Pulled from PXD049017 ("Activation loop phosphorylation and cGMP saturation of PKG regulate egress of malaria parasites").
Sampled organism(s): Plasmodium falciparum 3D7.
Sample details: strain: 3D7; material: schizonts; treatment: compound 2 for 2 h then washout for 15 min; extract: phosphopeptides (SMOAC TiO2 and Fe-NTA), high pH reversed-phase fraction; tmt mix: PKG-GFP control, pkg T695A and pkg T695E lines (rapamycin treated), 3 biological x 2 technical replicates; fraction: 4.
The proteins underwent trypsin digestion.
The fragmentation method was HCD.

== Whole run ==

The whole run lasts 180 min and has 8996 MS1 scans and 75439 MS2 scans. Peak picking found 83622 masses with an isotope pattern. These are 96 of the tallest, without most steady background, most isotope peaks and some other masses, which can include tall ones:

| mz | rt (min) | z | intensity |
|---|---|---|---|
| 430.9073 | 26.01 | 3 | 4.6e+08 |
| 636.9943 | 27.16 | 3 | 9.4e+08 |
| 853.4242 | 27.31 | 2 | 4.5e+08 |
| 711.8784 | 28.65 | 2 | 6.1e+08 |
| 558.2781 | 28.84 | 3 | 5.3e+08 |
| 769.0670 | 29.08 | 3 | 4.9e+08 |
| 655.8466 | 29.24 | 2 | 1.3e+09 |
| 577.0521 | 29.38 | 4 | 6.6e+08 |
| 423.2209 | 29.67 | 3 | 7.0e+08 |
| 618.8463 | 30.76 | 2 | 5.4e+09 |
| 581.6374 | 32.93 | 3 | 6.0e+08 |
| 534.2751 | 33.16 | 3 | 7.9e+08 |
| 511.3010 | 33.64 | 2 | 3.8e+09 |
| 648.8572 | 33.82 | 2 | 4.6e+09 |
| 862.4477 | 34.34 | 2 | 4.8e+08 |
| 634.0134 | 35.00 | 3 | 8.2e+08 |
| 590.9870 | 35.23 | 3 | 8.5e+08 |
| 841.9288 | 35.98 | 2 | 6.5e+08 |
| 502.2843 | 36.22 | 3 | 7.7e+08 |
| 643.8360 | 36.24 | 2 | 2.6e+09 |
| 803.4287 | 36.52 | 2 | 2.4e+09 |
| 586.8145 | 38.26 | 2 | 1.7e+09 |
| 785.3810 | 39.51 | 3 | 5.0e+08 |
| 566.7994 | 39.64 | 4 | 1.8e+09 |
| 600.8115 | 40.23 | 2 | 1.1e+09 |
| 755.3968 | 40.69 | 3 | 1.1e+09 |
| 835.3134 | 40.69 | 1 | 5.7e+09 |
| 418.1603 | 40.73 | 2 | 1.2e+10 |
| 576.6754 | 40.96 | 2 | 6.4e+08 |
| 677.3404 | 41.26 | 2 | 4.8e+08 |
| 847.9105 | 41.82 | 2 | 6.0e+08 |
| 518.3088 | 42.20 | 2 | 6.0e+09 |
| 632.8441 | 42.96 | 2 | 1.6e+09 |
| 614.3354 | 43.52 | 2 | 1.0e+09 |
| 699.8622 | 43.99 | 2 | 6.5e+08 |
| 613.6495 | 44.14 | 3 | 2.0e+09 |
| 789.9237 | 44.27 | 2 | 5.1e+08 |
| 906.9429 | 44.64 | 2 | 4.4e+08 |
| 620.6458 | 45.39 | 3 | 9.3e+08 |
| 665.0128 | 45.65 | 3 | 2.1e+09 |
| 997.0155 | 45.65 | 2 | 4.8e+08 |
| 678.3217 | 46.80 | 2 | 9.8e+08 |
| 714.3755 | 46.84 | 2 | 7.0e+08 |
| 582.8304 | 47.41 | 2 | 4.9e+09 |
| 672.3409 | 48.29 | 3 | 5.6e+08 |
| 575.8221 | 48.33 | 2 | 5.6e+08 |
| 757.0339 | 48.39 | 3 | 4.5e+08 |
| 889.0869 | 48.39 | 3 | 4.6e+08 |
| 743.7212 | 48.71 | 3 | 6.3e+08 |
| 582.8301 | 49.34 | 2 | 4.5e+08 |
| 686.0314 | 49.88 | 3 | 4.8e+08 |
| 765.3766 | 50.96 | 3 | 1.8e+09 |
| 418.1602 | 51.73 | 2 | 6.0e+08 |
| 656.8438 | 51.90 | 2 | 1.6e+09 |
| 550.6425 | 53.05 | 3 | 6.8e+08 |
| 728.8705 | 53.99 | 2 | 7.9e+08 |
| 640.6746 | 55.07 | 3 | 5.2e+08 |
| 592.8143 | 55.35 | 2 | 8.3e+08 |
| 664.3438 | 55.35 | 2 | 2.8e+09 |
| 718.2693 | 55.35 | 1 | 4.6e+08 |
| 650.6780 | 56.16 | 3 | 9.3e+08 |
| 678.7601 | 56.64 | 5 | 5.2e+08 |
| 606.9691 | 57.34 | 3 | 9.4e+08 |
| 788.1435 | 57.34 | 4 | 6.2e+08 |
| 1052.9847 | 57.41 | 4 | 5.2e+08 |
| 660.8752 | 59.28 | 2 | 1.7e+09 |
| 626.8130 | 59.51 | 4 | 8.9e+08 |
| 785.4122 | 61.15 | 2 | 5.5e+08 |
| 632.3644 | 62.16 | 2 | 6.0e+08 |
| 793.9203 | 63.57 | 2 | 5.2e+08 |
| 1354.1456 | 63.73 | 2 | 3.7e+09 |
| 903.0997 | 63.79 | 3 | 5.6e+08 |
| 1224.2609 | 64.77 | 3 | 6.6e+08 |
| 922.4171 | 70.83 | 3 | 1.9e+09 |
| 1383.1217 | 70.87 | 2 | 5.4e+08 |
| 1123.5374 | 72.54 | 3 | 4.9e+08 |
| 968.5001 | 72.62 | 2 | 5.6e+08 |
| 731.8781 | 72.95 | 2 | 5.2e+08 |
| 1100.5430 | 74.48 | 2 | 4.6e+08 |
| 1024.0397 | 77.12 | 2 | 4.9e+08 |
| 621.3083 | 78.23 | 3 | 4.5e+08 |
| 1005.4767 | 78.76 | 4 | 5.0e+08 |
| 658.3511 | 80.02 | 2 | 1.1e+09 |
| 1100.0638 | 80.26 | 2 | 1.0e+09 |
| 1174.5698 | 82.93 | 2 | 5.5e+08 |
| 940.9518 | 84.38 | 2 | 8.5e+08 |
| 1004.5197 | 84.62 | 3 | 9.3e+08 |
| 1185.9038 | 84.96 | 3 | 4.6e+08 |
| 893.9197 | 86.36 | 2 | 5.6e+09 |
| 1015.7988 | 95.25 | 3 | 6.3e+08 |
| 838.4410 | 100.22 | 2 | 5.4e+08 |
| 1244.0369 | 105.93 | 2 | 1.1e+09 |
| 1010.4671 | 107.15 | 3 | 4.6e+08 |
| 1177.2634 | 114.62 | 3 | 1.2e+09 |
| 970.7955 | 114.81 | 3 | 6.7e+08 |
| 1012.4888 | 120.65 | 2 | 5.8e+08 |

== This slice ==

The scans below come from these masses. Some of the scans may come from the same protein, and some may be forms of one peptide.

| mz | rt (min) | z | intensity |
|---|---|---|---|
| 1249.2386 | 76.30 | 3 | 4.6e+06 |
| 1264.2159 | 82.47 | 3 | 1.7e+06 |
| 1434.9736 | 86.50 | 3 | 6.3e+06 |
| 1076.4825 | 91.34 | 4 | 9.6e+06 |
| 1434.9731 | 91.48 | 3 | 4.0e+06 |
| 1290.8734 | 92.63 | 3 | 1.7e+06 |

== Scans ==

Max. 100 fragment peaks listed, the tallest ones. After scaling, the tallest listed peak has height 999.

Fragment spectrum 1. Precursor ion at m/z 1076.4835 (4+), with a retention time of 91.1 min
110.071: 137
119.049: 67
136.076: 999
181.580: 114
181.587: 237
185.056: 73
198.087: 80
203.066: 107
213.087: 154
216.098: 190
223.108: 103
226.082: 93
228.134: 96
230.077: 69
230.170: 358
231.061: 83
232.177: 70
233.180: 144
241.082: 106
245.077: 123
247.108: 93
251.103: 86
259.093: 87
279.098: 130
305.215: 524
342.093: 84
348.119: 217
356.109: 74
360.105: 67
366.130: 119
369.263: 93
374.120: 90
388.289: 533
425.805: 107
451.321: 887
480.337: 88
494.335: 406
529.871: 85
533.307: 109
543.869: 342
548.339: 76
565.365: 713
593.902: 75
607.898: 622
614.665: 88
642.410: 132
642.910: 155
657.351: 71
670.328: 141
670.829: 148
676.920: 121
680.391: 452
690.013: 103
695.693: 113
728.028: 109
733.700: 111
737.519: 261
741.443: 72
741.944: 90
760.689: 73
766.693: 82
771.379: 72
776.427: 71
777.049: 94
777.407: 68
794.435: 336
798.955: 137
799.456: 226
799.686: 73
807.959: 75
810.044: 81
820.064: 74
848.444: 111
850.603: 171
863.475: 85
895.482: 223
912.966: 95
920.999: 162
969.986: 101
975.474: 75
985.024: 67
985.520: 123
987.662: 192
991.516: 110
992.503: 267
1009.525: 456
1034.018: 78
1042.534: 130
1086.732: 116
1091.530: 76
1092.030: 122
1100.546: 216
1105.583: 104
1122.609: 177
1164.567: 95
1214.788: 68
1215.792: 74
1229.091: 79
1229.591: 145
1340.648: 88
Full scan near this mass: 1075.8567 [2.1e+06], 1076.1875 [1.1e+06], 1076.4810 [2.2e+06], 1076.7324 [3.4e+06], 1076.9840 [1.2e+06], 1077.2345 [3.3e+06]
Suggested sequence: [+304.2071]-K[+304.2071]IHVQS[+79.9663]S[+79.9663]EDENEDDEEYDSYINTNDNK[+304.2071] [0.35]; or [+304.2071]-K[+304.2071]IHVQS[+79.9663]SEDENEDDEEYDSY[+79.9663]INTNDNK[+304.2071] [0.20]; or [+304.2071]-K[+304.2071]IHVQS[+79.9663]SEDENEDDEEY[+79.9663]DSYINTNDNK[+304.2071] [0.15]; or [+304.2071]-K[+304.2071]IHVQS[+79.9663]SEDENEDDEEYDS[+79.9663]YINTNDNK[+304.2071] [0.15]
The fragments leave the site open.
From: Uncharacterized protein (PF3D7_0609700, C6KSU4)
Fragment assignments for the leading candidate: 110.071 = immonium H | 136.076 = immonium Y | 185.056 = internal DS-H2O | 198.087 = internal NT-H2O | 203.066 = internal DS | 216.098 = internal NT | 223.108 = internal SY-CO | 228.134 = internal VQ | 230.077 = internal ND | 231.061 = internal DD | 241.082 = internal EE-H2O | 245.077 = internal ED | 251.103 = internal SY | 259.093 = internal EE | 279.098 = internal YD | 305.215 = whole tag | 342.093 = internal EDD-H2O | 348.119 = internal YDS-H2O | 356.109 = internal EDE-H2O | 360.105 = internal EDD | 366.130 = internal YDS | 369.263 = b1(2+) | 374.120 = internal EDE | 425.805 = b2(2+) | 451.321 = y1 | 494.335 = b3(2+) | 543.869 = b4(2+) | 548.339 = y2-NH3 | 565.365 = y2 | 607.898 = b5(2+) | 642.410 = b6-H3PO4(2+) | 642.910 = b6-H3PO4(2+) 13C | 680.391 = y3 | 737.519 = b1 | 776.427 = y4-H2O | 777.407 = y4-NH3 | 794.435 = y4 | 850.603 = b2 | 895.482 = y5 | 987.662 = b3 | 991.516 = y6-H2O | 992.503 = y6-NH3 | 1009.525 = y6 | 1034.018 = b12-H3PO4(2+) | 1086.732 = b4 | 1091.530 = b13-H3PO4(2+) | 1092.030 = b13-H3PO4(2+) 13C | 1105.583 = y7-NH3 | 1122.609 = y7 | 1214.788 = b5 | 1215.792 = b5 13C

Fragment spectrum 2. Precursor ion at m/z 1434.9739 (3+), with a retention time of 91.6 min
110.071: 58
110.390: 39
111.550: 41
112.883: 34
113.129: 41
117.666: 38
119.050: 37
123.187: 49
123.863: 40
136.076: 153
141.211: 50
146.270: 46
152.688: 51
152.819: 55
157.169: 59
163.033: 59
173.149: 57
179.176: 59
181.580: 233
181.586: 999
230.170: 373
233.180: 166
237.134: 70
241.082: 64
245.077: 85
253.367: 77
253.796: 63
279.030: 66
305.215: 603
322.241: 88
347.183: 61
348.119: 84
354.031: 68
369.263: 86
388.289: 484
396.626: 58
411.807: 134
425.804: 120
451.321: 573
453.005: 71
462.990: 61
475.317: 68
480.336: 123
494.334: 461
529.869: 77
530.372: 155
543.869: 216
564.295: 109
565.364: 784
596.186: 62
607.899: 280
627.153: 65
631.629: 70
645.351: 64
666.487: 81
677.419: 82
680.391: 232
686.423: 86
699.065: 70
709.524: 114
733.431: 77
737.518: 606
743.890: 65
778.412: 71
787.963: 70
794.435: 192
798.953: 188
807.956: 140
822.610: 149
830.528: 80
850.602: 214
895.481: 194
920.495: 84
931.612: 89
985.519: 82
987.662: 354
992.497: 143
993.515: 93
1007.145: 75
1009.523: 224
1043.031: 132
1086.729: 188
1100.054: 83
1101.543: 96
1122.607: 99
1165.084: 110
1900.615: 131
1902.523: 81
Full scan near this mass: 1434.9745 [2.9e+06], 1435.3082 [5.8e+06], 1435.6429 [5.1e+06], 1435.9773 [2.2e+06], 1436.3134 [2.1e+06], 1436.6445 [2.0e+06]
Suggested sequence: [+304.2071]-K[+304.2071]IHVQSS[+79.9663]EDENEDDEEYDS[+79.9663]YINTNDNK[+304.2071] [0.25]; or [+304.2071]-K[+304.2071]IHVQSS[+79.9663]EDENEDDEEYDSY[+79.9663]INTNDNK[+304.2071] [0.20]; or [+304.2071]-K[+304.2071]IHVQS[+79.9663]SEDENEDDEEYDS[+79.9663]YINTNDNK[+304.2071] [0.15]; or [+304.2071]-K[+304.2071]IHVQSS[+79.9663]EDENEDDEEY[+79.9663]DSYINTNDNK[+304.2071] [0.15]
The fragments leave the site open.
From: Uncharacterized protein (PF3D7_0609700, C6KSU4), if the peptide is right
Fragment assignments for the leading candidate: 110.071 = immonium H | 136.076 = immonium Y | 237.134 = internal HV | 245.077 = internal ED | 305.215 = whole tag | 369.263 = b1(2+) | 425.804 = b2(2+) | 451.321 = y1 | 494.334 = b3(2+) | 543.869 = b4(2+) | 565.364 = y2 | 607.899 = b5(2+) | 680.391 = y3 | 709.524 = a1 | 737.518 = b1 | 794.435 = y4 | 807.956 = b9-H3PO4(2+) | 822.610 = a2 | 850.602 = b2 | 895.481 = y5 | 987.662 = b3 | 992.497 = y6-NH3 | 1009.523 = y6 | 1086.729 = b4 | 1122.607 = y7

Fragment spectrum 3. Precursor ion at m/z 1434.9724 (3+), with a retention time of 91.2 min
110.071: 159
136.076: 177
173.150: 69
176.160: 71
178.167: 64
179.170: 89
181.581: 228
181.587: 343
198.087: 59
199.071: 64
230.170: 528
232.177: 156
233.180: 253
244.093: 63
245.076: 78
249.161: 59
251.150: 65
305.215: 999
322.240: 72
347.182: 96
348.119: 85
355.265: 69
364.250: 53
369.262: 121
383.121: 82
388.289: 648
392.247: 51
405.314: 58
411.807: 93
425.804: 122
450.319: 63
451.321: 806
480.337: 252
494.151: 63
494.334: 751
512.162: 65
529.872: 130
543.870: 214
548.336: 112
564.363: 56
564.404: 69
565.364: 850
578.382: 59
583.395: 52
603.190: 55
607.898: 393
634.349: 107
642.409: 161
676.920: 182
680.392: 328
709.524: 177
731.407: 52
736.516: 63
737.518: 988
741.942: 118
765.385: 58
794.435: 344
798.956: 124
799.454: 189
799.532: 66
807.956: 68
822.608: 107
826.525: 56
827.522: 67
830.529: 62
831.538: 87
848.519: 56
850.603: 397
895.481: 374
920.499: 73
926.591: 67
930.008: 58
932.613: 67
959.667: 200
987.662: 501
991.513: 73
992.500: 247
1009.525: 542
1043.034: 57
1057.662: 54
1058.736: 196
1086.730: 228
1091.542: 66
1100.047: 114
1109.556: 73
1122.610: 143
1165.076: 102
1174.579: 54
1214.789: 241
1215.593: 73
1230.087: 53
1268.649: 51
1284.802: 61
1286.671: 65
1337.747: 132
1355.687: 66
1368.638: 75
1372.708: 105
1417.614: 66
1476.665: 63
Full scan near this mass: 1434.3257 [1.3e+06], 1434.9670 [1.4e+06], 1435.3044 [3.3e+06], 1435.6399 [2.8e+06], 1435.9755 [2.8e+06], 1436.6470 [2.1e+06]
Suggested sequence: [+304.2071]-K[+304.2071]IHVQS[+79.9663]SEDENEDDEEY[+79.9663]DSYINTNDNK[+304.2071] [0.65]; or [+304.2071]-K[+304.2071]IHVQS[+79.9663]S[+79.9663]EDENEDDEEYDSYINTNDNK[+304.2071] [0.15]; or [+304.2071]-K[+304.2071]IHVQSS[+79.9663]EDENEDDEEY[+79.9663]DSYINTNDNK[+304.2071] [0.05]; or [+304.2071]-K[+304.2071]IHVQS[+79.9663]SEDENEDDEEYDS[+79.9663]YINTNDNK[+304.2071] [0.05]
The fragments leave the site open.
From: Uncharacterized protein (PF3D7_0609700, C6KSU4)
Fragment assignments for the leading candidate: 110.071 = immonium H | 136.076 = immonium Y | 244.093 = internal EN | 245.076 = internal ED | 251.150 = internal IH | 305.215 = whole tag | 369.262 = b1(2+) | 425.804 = b2(2+) | 451.321 = y1 | 494.334 = b3(2+) | 543.870 = b4(2+) | 548.336 = y2-NH3 | 565.364 = y2 | 607.898 = b5(2+) | 642.409 = b6-H3PO4(2+) | 680.392 = y3 | 709.524 = a1 | 737.518 = b1 | 794.435 = y4 | 807.956 = b9-H3PO4(2+) | 822.608 = a2 | 850.603 = b2 | 895.481 = y5 | 959.667 = a3 | 987.662 = b3 | 991.513 = y6-H2O | 992.500 = y6-NH3 | 1009.525 = y6 | 1058.736 = a4 | 1086.730 = b4 | 1122.610 = y7 | 1214.789 = b5 | 1268.649 = y8-NH3 | 1355.687 = y9-NH3 | 1372.708 = y9

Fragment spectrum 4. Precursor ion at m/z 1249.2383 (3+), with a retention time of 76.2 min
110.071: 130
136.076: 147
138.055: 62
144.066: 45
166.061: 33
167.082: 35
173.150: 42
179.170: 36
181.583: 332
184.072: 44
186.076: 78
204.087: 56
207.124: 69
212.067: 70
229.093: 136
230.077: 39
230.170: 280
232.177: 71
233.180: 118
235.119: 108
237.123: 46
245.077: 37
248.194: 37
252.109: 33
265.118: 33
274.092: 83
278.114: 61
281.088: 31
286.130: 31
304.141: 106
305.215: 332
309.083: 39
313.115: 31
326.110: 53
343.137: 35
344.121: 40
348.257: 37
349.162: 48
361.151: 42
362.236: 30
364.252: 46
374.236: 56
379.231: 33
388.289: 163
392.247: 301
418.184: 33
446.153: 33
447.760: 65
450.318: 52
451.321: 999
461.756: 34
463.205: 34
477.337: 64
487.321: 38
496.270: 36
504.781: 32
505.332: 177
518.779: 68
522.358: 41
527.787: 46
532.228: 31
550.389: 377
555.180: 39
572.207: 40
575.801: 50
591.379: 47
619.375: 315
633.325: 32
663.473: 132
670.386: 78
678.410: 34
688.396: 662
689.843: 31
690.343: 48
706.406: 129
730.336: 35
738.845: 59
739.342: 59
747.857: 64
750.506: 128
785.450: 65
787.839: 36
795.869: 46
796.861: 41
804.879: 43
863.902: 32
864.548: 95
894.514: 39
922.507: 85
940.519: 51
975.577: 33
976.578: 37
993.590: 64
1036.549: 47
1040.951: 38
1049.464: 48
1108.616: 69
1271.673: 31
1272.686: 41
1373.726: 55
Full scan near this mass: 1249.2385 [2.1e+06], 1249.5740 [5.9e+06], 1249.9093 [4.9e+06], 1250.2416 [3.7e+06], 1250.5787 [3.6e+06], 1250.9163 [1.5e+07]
Suggested sequence: [+304.2071]-SLNS[+79.9663]PHNNNNDNYNNNYTYDENSLVK[+304.2071] [0.98]
From: Uncharacterized protein (PF3D7_0609700, C6KSU4)
Fragment assignments: 110.071 = immonium H | 136.076 = immonium Y | 207.124 = internal PH-CO | 229.093 = internal NN | 230.077 = internal ND | 235.119 = internal PH | 237.123 = internal YT-CO | 245.077 = internal DE | 252.109 = internal HN | 265.118 = internal YT | 278.114 = internal NY | 305.215 = whole tag | 343.137 = internal NNN | 344.121 = internal NND | 349.162 = internal PHN | 364.252 = a1 | 392.247 = b1 | 446.153 = internal DENS | 451.321 = y1 | 461.756 = b6-H3PO4(2+) | 463.205 = internal PHNN | 477.337 = a2 | 487.321 = b2-H2O | 505.332 = b2 | 518.779 = b7-H3PO4(2+) | 550.389 = y2 | 575.801 = b8-H3PO4(2+) | 591.379 = a3 | 619.375 = b3 | 663.473 = y3 | 688.396 = b4-H3PO4 | 689.843 = b10-H3PO4(2+) | 690.343 = b10-H3PO4(2+) 13C | 750.506 = y4 | 785.450 = b5-H3PO4 | 787.839 = b11-NH3(2+) | 864.548 = y5 | 922.507 = b6-H3PO4 | 975.577 = y6-H2O | 976.578 = y6-H2O 13C | 993.590 = y6 | 1036.549 = b7-H3PO4 | 1108.616 = y7 | 1271.673 = y8 | 1272.686 = y8 13C

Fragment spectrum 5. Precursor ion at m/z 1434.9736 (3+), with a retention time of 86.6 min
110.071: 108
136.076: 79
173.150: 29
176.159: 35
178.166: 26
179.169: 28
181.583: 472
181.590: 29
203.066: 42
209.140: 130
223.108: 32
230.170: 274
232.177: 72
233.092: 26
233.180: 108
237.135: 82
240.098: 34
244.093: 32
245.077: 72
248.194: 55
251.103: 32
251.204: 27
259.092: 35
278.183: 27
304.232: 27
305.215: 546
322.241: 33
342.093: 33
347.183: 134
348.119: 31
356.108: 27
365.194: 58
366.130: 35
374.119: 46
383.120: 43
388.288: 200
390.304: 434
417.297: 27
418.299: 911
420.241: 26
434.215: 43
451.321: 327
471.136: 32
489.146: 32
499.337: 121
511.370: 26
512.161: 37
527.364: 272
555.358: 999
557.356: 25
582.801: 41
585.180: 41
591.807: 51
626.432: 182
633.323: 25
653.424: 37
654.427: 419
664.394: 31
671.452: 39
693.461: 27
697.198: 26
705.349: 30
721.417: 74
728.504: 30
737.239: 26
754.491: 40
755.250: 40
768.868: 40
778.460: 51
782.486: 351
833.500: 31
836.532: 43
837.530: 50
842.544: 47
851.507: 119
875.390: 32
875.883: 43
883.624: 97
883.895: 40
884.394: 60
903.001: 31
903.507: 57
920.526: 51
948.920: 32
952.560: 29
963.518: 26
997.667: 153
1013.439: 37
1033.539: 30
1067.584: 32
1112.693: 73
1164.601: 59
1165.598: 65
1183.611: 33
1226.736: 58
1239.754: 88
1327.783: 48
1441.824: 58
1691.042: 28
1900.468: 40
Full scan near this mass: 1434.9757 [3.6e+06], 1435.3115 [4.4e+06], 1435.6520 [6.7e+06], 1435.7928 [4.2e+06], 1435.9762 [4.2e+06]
Suggested sequence: [+304.2071]-IHVQSS[+79.9663]EDENEDDEEY[+79.9663]DSYINTNDNK[+304.2071]K[+304.2071] [0.25]; or [+304.2071]-IHVQS[+79.9663]SEDENEDDEEY[+79.9663]DSYINTNDNK[+304.2071]K[+304.2071] [0.20]; or [+304.2071]-IHVQSS[+79.9663]EDENEDDEEYDS[+79.9663]YINTNDNK[+304.2071]K[+304.2071] [0.20]; or [+304.2071]-IHVQS[+79.9663]SEDENEDDEEYDS[+79.9663]YINTNDNK[+304.2071]K[+304.2071] [0.20]
The fragments leave the site open.
From: Uncharacterized protein (PF3D7_0609700, C6KSU4)
Fragment assignments for the leading candidate: 110.071 = immonium H | 136.076 = immonium Y | 203.066 = internal DS | 209.140 = internal HV-CO | 223.108 = internal SY-CO | 233.092 = internal SY-H2O | 237.135 = internal HV | 244.093 = internal EN | 245.077 = internal ED | 251.103 = internal SY | 259.092 = internal EE | 278.183 = b2(2+) | 305.215 = whole tag | 348.119 = internal DSY-H2O | 356.108 = internal EDE-H2O | 365.194 = internal HVQ | 366.130 = internal DSY | 374.119 = internal EDE | 390.304 = a1 | 418.299 = b1 | 451.321 = y1 | 489.146 = internal EDDE | 499.337 = y3(2+) | 527.364 = a2 | 555.358 = b2 | 591.807 = b8-H3PO4(2+) | 626.432 = a3 | 654.427 = b3 | 664.394 = y6(2+) | 721.417 = y7(2+) | 754.491 = a4 | 782.486 = b4 | 851.507 = b5-H2O | 883.624 = y2 | 903.001 = y10(2+) | 903.507 = y10(2+) 13C | 997.667 = y3 | 1067.584 = b7-H3PO4 | 1112.693 = y4 | 1226.736 = y5 | 1327.783 = y6 | 1441.824 = y7

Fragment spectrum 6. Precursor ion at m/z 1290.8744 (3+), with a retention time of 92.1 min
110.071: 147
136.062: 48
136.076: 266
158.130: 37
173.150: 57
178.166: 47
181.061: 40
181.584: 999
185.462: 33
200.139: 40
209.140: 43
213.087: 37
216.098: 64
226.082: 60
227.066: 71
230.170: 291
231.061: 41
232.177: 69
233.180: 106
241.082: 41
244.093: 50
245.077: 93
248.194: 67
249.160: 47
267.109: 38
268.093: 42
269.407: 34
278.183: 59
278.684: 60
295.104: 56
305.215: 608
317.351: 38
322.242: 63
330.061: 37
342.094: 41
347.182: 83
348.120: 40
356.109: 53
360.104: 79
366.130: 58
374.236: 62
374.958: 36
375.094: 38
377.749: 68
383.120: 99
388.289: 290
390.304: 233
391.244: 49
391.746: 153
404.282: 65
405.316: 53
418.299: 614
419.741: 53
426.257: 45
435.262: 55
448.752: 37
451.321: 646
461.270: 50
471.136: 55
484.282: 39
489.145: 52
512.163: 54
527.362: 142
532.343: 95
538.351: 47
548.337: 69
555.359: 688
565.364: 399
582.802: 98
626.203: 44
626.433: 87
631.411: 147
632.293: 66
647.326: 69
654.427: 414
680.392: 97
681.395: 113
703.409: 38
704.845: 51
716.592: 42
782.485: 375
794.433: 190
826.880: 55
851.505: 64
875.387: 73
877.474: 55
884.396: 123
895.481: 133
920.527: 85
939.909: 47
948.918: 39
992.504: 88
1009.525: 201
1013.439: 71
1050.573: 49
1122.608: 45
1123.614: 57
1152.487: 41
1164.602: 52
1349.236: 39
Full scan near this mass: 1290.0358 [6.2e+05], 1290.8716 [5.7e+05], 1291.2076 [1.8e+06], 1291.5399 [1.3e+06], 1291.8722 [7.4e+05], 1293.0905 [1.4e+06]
Suggested sequence: [+304.2071]-IHVQS[+79.9663]S[+79.9663]EDENEDDEEYDSYINTNDNK[+304.2071] [0.20]; or [+304.2071]-IHVQSS[+79.9663]EDENEDDEEYDSY[+79.9663]INTNDNK[+304.2071] [0.10]; or [+304.2071]-IHVQSS[+79.9663]EDENEDDEEYDS[+79.9663]YINTNDNK[+304.2071] [0.10]; or [+304.2071]-IHVQSS[+79.9663]EDENEDDEEY[+79.9663]DSYINTNDNK[+304.2071] [0.10]
The fragments leave the site open.
From: Uncharacterized protein (PF3D7_0609700, C6KSU4), if the peptide is right
Fragment assignments for the leading candidate: 110.071 = immonium H | 136.076 = immonium Y | 216.098 = internal NT | 226.082 = internal EN-H2O | 227.066 = internal ED-H2O | 231.061 = internal DD | 244.093 = internal EN | 245.077 = internal ED | 278.183 = b2(2+) | 305.215 = whole tag | 342.094 = internal EDD-H2O | 348.120 = internal YDS-H2O | 360.104 = internal EDD | 366.130 = internal YDS | 390.304 = a1 | 391.746 = b4(2+) | 418.299 = b1 | 426.257 = b5-H3PO4(2+) | 451.321 = y1 | 489.145 = internal EDDE | 527.362 = a2 | 548.337 = y2-NH3 | 555.359 = b2 | 565.364 = y2 | 626.433 = a3 | 654.427 = b3 | 680.392 = y3 | 782.485 = b4 | 794.433 = y4 | 851.505 = b5-H3PO4 | 877.474 = y5-H2O | 895.481 = y5 | 992.504 = y6-NH3 | 1009.525 = y6 | 1122.608 = y7 | 1123.614 = y7 13C

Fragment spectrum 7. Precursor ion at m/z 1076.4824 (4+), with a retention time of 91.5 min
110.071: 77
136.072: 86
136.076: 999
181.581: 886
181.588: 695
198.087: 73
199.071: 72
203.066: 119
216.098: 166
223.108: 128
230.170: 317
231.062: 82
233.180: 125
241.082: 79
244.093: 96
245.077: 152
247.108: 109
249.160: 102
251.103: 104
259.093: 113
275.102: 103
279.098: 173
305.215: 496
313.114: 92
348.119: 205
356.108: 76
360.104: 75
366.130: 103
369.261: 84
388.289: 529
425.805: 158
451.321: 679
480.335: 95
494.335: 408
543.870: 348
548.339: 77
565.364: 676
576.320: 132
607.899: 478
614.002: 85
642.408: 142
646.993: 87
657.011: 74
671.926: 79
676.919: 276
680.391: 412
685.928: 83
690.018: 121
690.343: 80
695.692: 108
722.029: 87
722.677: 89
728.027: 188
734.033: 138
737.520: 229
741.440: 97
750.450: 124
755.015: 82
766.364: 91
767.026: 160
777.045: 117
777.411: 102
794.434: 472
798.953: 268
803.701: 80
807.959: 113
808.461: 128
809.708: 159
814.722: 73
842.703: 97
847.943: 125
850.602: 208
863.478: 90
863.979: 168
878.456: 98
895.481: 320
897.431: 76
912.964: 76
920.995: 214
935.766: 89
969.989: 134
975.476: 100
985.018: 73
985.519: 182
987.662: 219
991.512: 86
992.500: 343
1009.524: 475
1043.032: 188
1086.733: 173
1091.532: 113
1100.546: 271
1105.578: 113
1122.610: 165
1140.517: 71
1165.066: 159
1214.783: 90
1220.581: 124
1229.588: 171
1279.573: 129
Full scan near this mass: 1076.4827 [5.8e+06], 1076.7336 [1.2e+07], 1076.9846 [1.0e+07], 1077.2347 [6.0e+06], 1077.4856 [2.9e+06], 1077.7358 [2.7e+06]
Suggested sequence: [+304.2071]-K[+304.2071]IHVQS[+79.9663]SEDENEDDEEYDS[+79.9663]YINTNDNK[+304.2071] [0.25]; or [+304.2071]-K[+304.2071]IHVQS[+79.9663]SEDENEDDEEYDSY[+79.9663]INTNDNK[+304.2071] [0.25]; or [+304.2071]-K[+304.2071]IHVQS[+79.9663]SEDENEDDEEY[+79.9663]DSYINTNDNK[+304.2071] [0.20]; or [+304.2071]-K[+304.2071]IHVQS[+79.9663]S[+79.9663]EDENEDDEEYDSYINTNDNK[+304.2071] [0.10]
The fragments leave the site open.
From: Uncharacterized protein (PF3D7_0609700, C6KSU4)
Fragment assignments for the leading candidate: 110.071 = immonium H | 136.076 = immonium Y | 198.087 = internal NT-H2O | 203.066 = internal DD-CO | 216.098 = internal NT | 231.062 = internal DD | 241.082 = internal EE-H2O | 244.093 = internal EN | 245.077 = internal ED | 251.103 = internal YD-CO | 259.093 = internal EE | 279.098 = internal YD | 305.215 = whole tag | 360.104 = internal EDD | 369.261 = b1(2+) | 425.805 = b2(2+) | 451.321 = y1 | 494.335 = b3(2+) | 543.870 = b4(2+) | 548.339 = y2-NH3 | 565.364 = y2 | 607.899 = b5(2+) | 642.408 = b6-H3PO4(2+) | 680.391 = y3 | 685.928 = b7-H3PO4(2+) | 737.520 = b1 | 750.450 = b8-H3PO4(2+) | 777.411 = y4-NH3 | 794.434 = y4 | 807.959 = b9-H3PO4(2+) | 808.461 = b9-H3PO4(2+) 13C | 847.943 = b9-H2O(2+) | 850.602 = b2 | 878.456 = y5-NH3 | 895.481 = y5 | 912.964 = b10-NH3(2+) | 987.662 = b3 | 991.512 = y6-H2O | 992.500 = y6-NH3 | 1009.524 = y6 | 1086.733 = b4 | 1105.578 = y7-NH3 | 1122.610 = y7 | 1214.783 = b5

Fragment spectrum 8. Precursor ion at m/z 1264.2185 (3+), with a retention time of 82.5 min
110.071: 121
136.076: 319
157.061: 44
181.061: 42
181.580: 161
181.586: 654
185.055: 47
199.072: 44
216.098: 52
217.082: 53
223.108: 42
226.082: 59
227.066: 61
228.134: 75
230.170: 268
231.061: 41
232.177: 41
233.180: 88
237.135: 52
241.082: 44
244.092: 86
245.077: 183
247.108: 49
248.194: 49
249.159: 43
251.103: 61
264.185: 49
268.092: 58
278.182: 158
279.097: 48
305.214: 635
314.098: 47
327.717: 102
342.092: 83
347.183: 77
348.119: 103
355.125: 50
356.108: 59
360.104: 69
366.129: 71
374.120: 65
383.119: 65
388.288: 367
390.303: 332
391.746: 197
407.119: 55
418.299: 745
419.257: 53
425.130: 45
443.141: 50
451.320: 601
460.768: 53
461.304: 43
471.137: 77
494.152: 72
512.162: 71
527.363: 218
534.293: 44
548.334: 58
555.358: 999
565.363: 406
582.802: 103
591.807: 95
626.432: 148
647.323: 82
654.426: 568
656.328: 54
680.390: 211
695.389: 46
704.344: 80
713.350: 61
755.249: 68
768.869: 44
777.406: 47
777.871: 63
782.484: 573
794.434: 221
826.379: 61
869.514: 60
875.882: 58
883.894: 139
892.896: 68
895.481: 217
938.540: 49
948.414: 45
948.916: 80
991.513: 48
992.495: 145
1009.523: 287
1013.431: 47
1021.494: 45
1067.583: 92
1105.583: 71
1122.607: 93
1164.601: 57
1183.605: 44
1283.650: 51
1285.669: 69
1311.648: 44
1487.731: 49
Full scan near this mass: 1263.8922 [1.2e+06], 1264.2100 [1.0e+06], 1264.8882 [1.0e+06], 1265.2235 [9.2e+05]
Suggested sequence: [+304.2071]-IHVQSS[+79.9663]EDENEDDEEYDSYINTNDNK[+304.2071] [0.90]; or [+304.2071]-IHVQS[+79.9663]SEDENEDDEEYDSYINTNDNK[+304.2071] [0.05]
The fragments leave the site open.
From: Uncharacterized protein (PF3D7_0609700, C6KSU4)
Fragment assignments for the leading candidate: 110.071 = immonium H | 136.076 = immonium Y | 216.098 = internal QS | 217.082 = internal ED-CO | 223.108 = internal SY-CO | 226.082 = internal EN-H2O | 227.066 = internal ED-H2O | 228.134 = internal VQ | 231.061 = internal DD | 237.135 = internal HV | 244.092 = internal EN | 245.077 = internal ED | 251.103 = internal SY | 278.182 = b2(2+) | 279.097 = internal YD | 305.214 = whole tag | 327.717 = b3(2+) | 342.092 = internal EDD-H2O | 348.119 = internal YDS-H2O | 356.108 = internal EDE-H2O | 360.104 = internal EDD | 366.129 = internal YDS | 374.120 = internal EDE | 390.303 = a1 | 391.746 = b4(2+) | 418.299 = b1 | 451.320 = y1 | 527.363 = a2 | 534.293 = b7-H3PO4(2+) | 548.334 = y2-NH3 | 555.358 = b2 | 565.363 = y2 | 591.807 = b8-H3PO4(2+) | 626.432 = a3 | 654.426 = b3 | 656.328 = b9-H3PO4(2+) | 680.390 = y3 | 713.350 = b10-H3PO4(2+) | 777.406 = y4-NH3 | 777.871 = b11-H3PO4(2+) | 782.484 = b4 | 794.434 = y4 | 869.514 = b5 | 892.896 = b13-H3PO4(2+) | 895.481 = y5 | 938.540 = b6-H3PO4 | 991.513 = y6-H2O | 992.495 = y6-NH3 | 1009.523 = y6 | 1067.583 = b7-H3PO4 | 1105.583 = y7-NH3 | 1122.607 = y7 | 1285.669 = y8 | 1311.648 = b9-H3PO4 | 1487.731 = y10

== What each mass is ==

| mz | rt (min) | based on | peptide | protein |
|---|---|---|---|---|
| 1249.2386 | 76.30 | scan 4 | [+304.2071]-SLNS[+79.9663]PHNNNNDNYNNNYTYDENSLVK[+304.2071] | Uncharacterized protein (C6KSU4) |
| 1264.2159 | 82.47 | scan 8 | [+304.2071]-IHVQSS[+79.9663]EDENEDDEEYDSYINTNDNK[+304.2071] (site uncertain) | Uncharacterized protein (C6KSU4) |
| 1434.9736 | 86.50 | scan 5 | [+304.2071]-IHVQSS[+79.9663]EDENEDDEEY[+79.9663]DSYINTNDNK[+304.2071]K[+304.2071] (site uncertain) | Uncharacterized protein (C6KSU4) |
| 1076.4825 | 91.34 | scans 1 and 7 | [+304.2071]-K[+304.2071]IHVQS[+79.9663]S[+79.9663]EDENEDDEEYDSYINTNDNK[+304.2071] (site uncertain) | Uncharacterized protein (C6KSU4) |
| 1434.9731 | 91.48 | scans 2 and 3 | [+304.2071]-K[+304.2071]IHVQS[+79.9663]SEDENEDDEEY[+79.9663]DSYINTNDNK[+304.2071] (site uncertain) | Uncharacterized protein (C6KSU4) |
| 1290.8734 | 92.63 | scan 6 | [+304.2071]-IHVQS[+79.9663]S[+79.9663]EDENEDDEEYDSYINTNDNK[+304.2071] (only a guess) | Uncharacterized protein (C6KSU4), if the peptide is right |

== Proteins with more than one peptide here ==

- Scans 1, 3, 4, 5, 7 and 8: 4 peptides of Uncharacterized protein (PF3D7_0609700, C6KSU4). These scans cover residues 19-44 and 208-235 of its 1901 residues. Scans 2 and 6 may belong here too.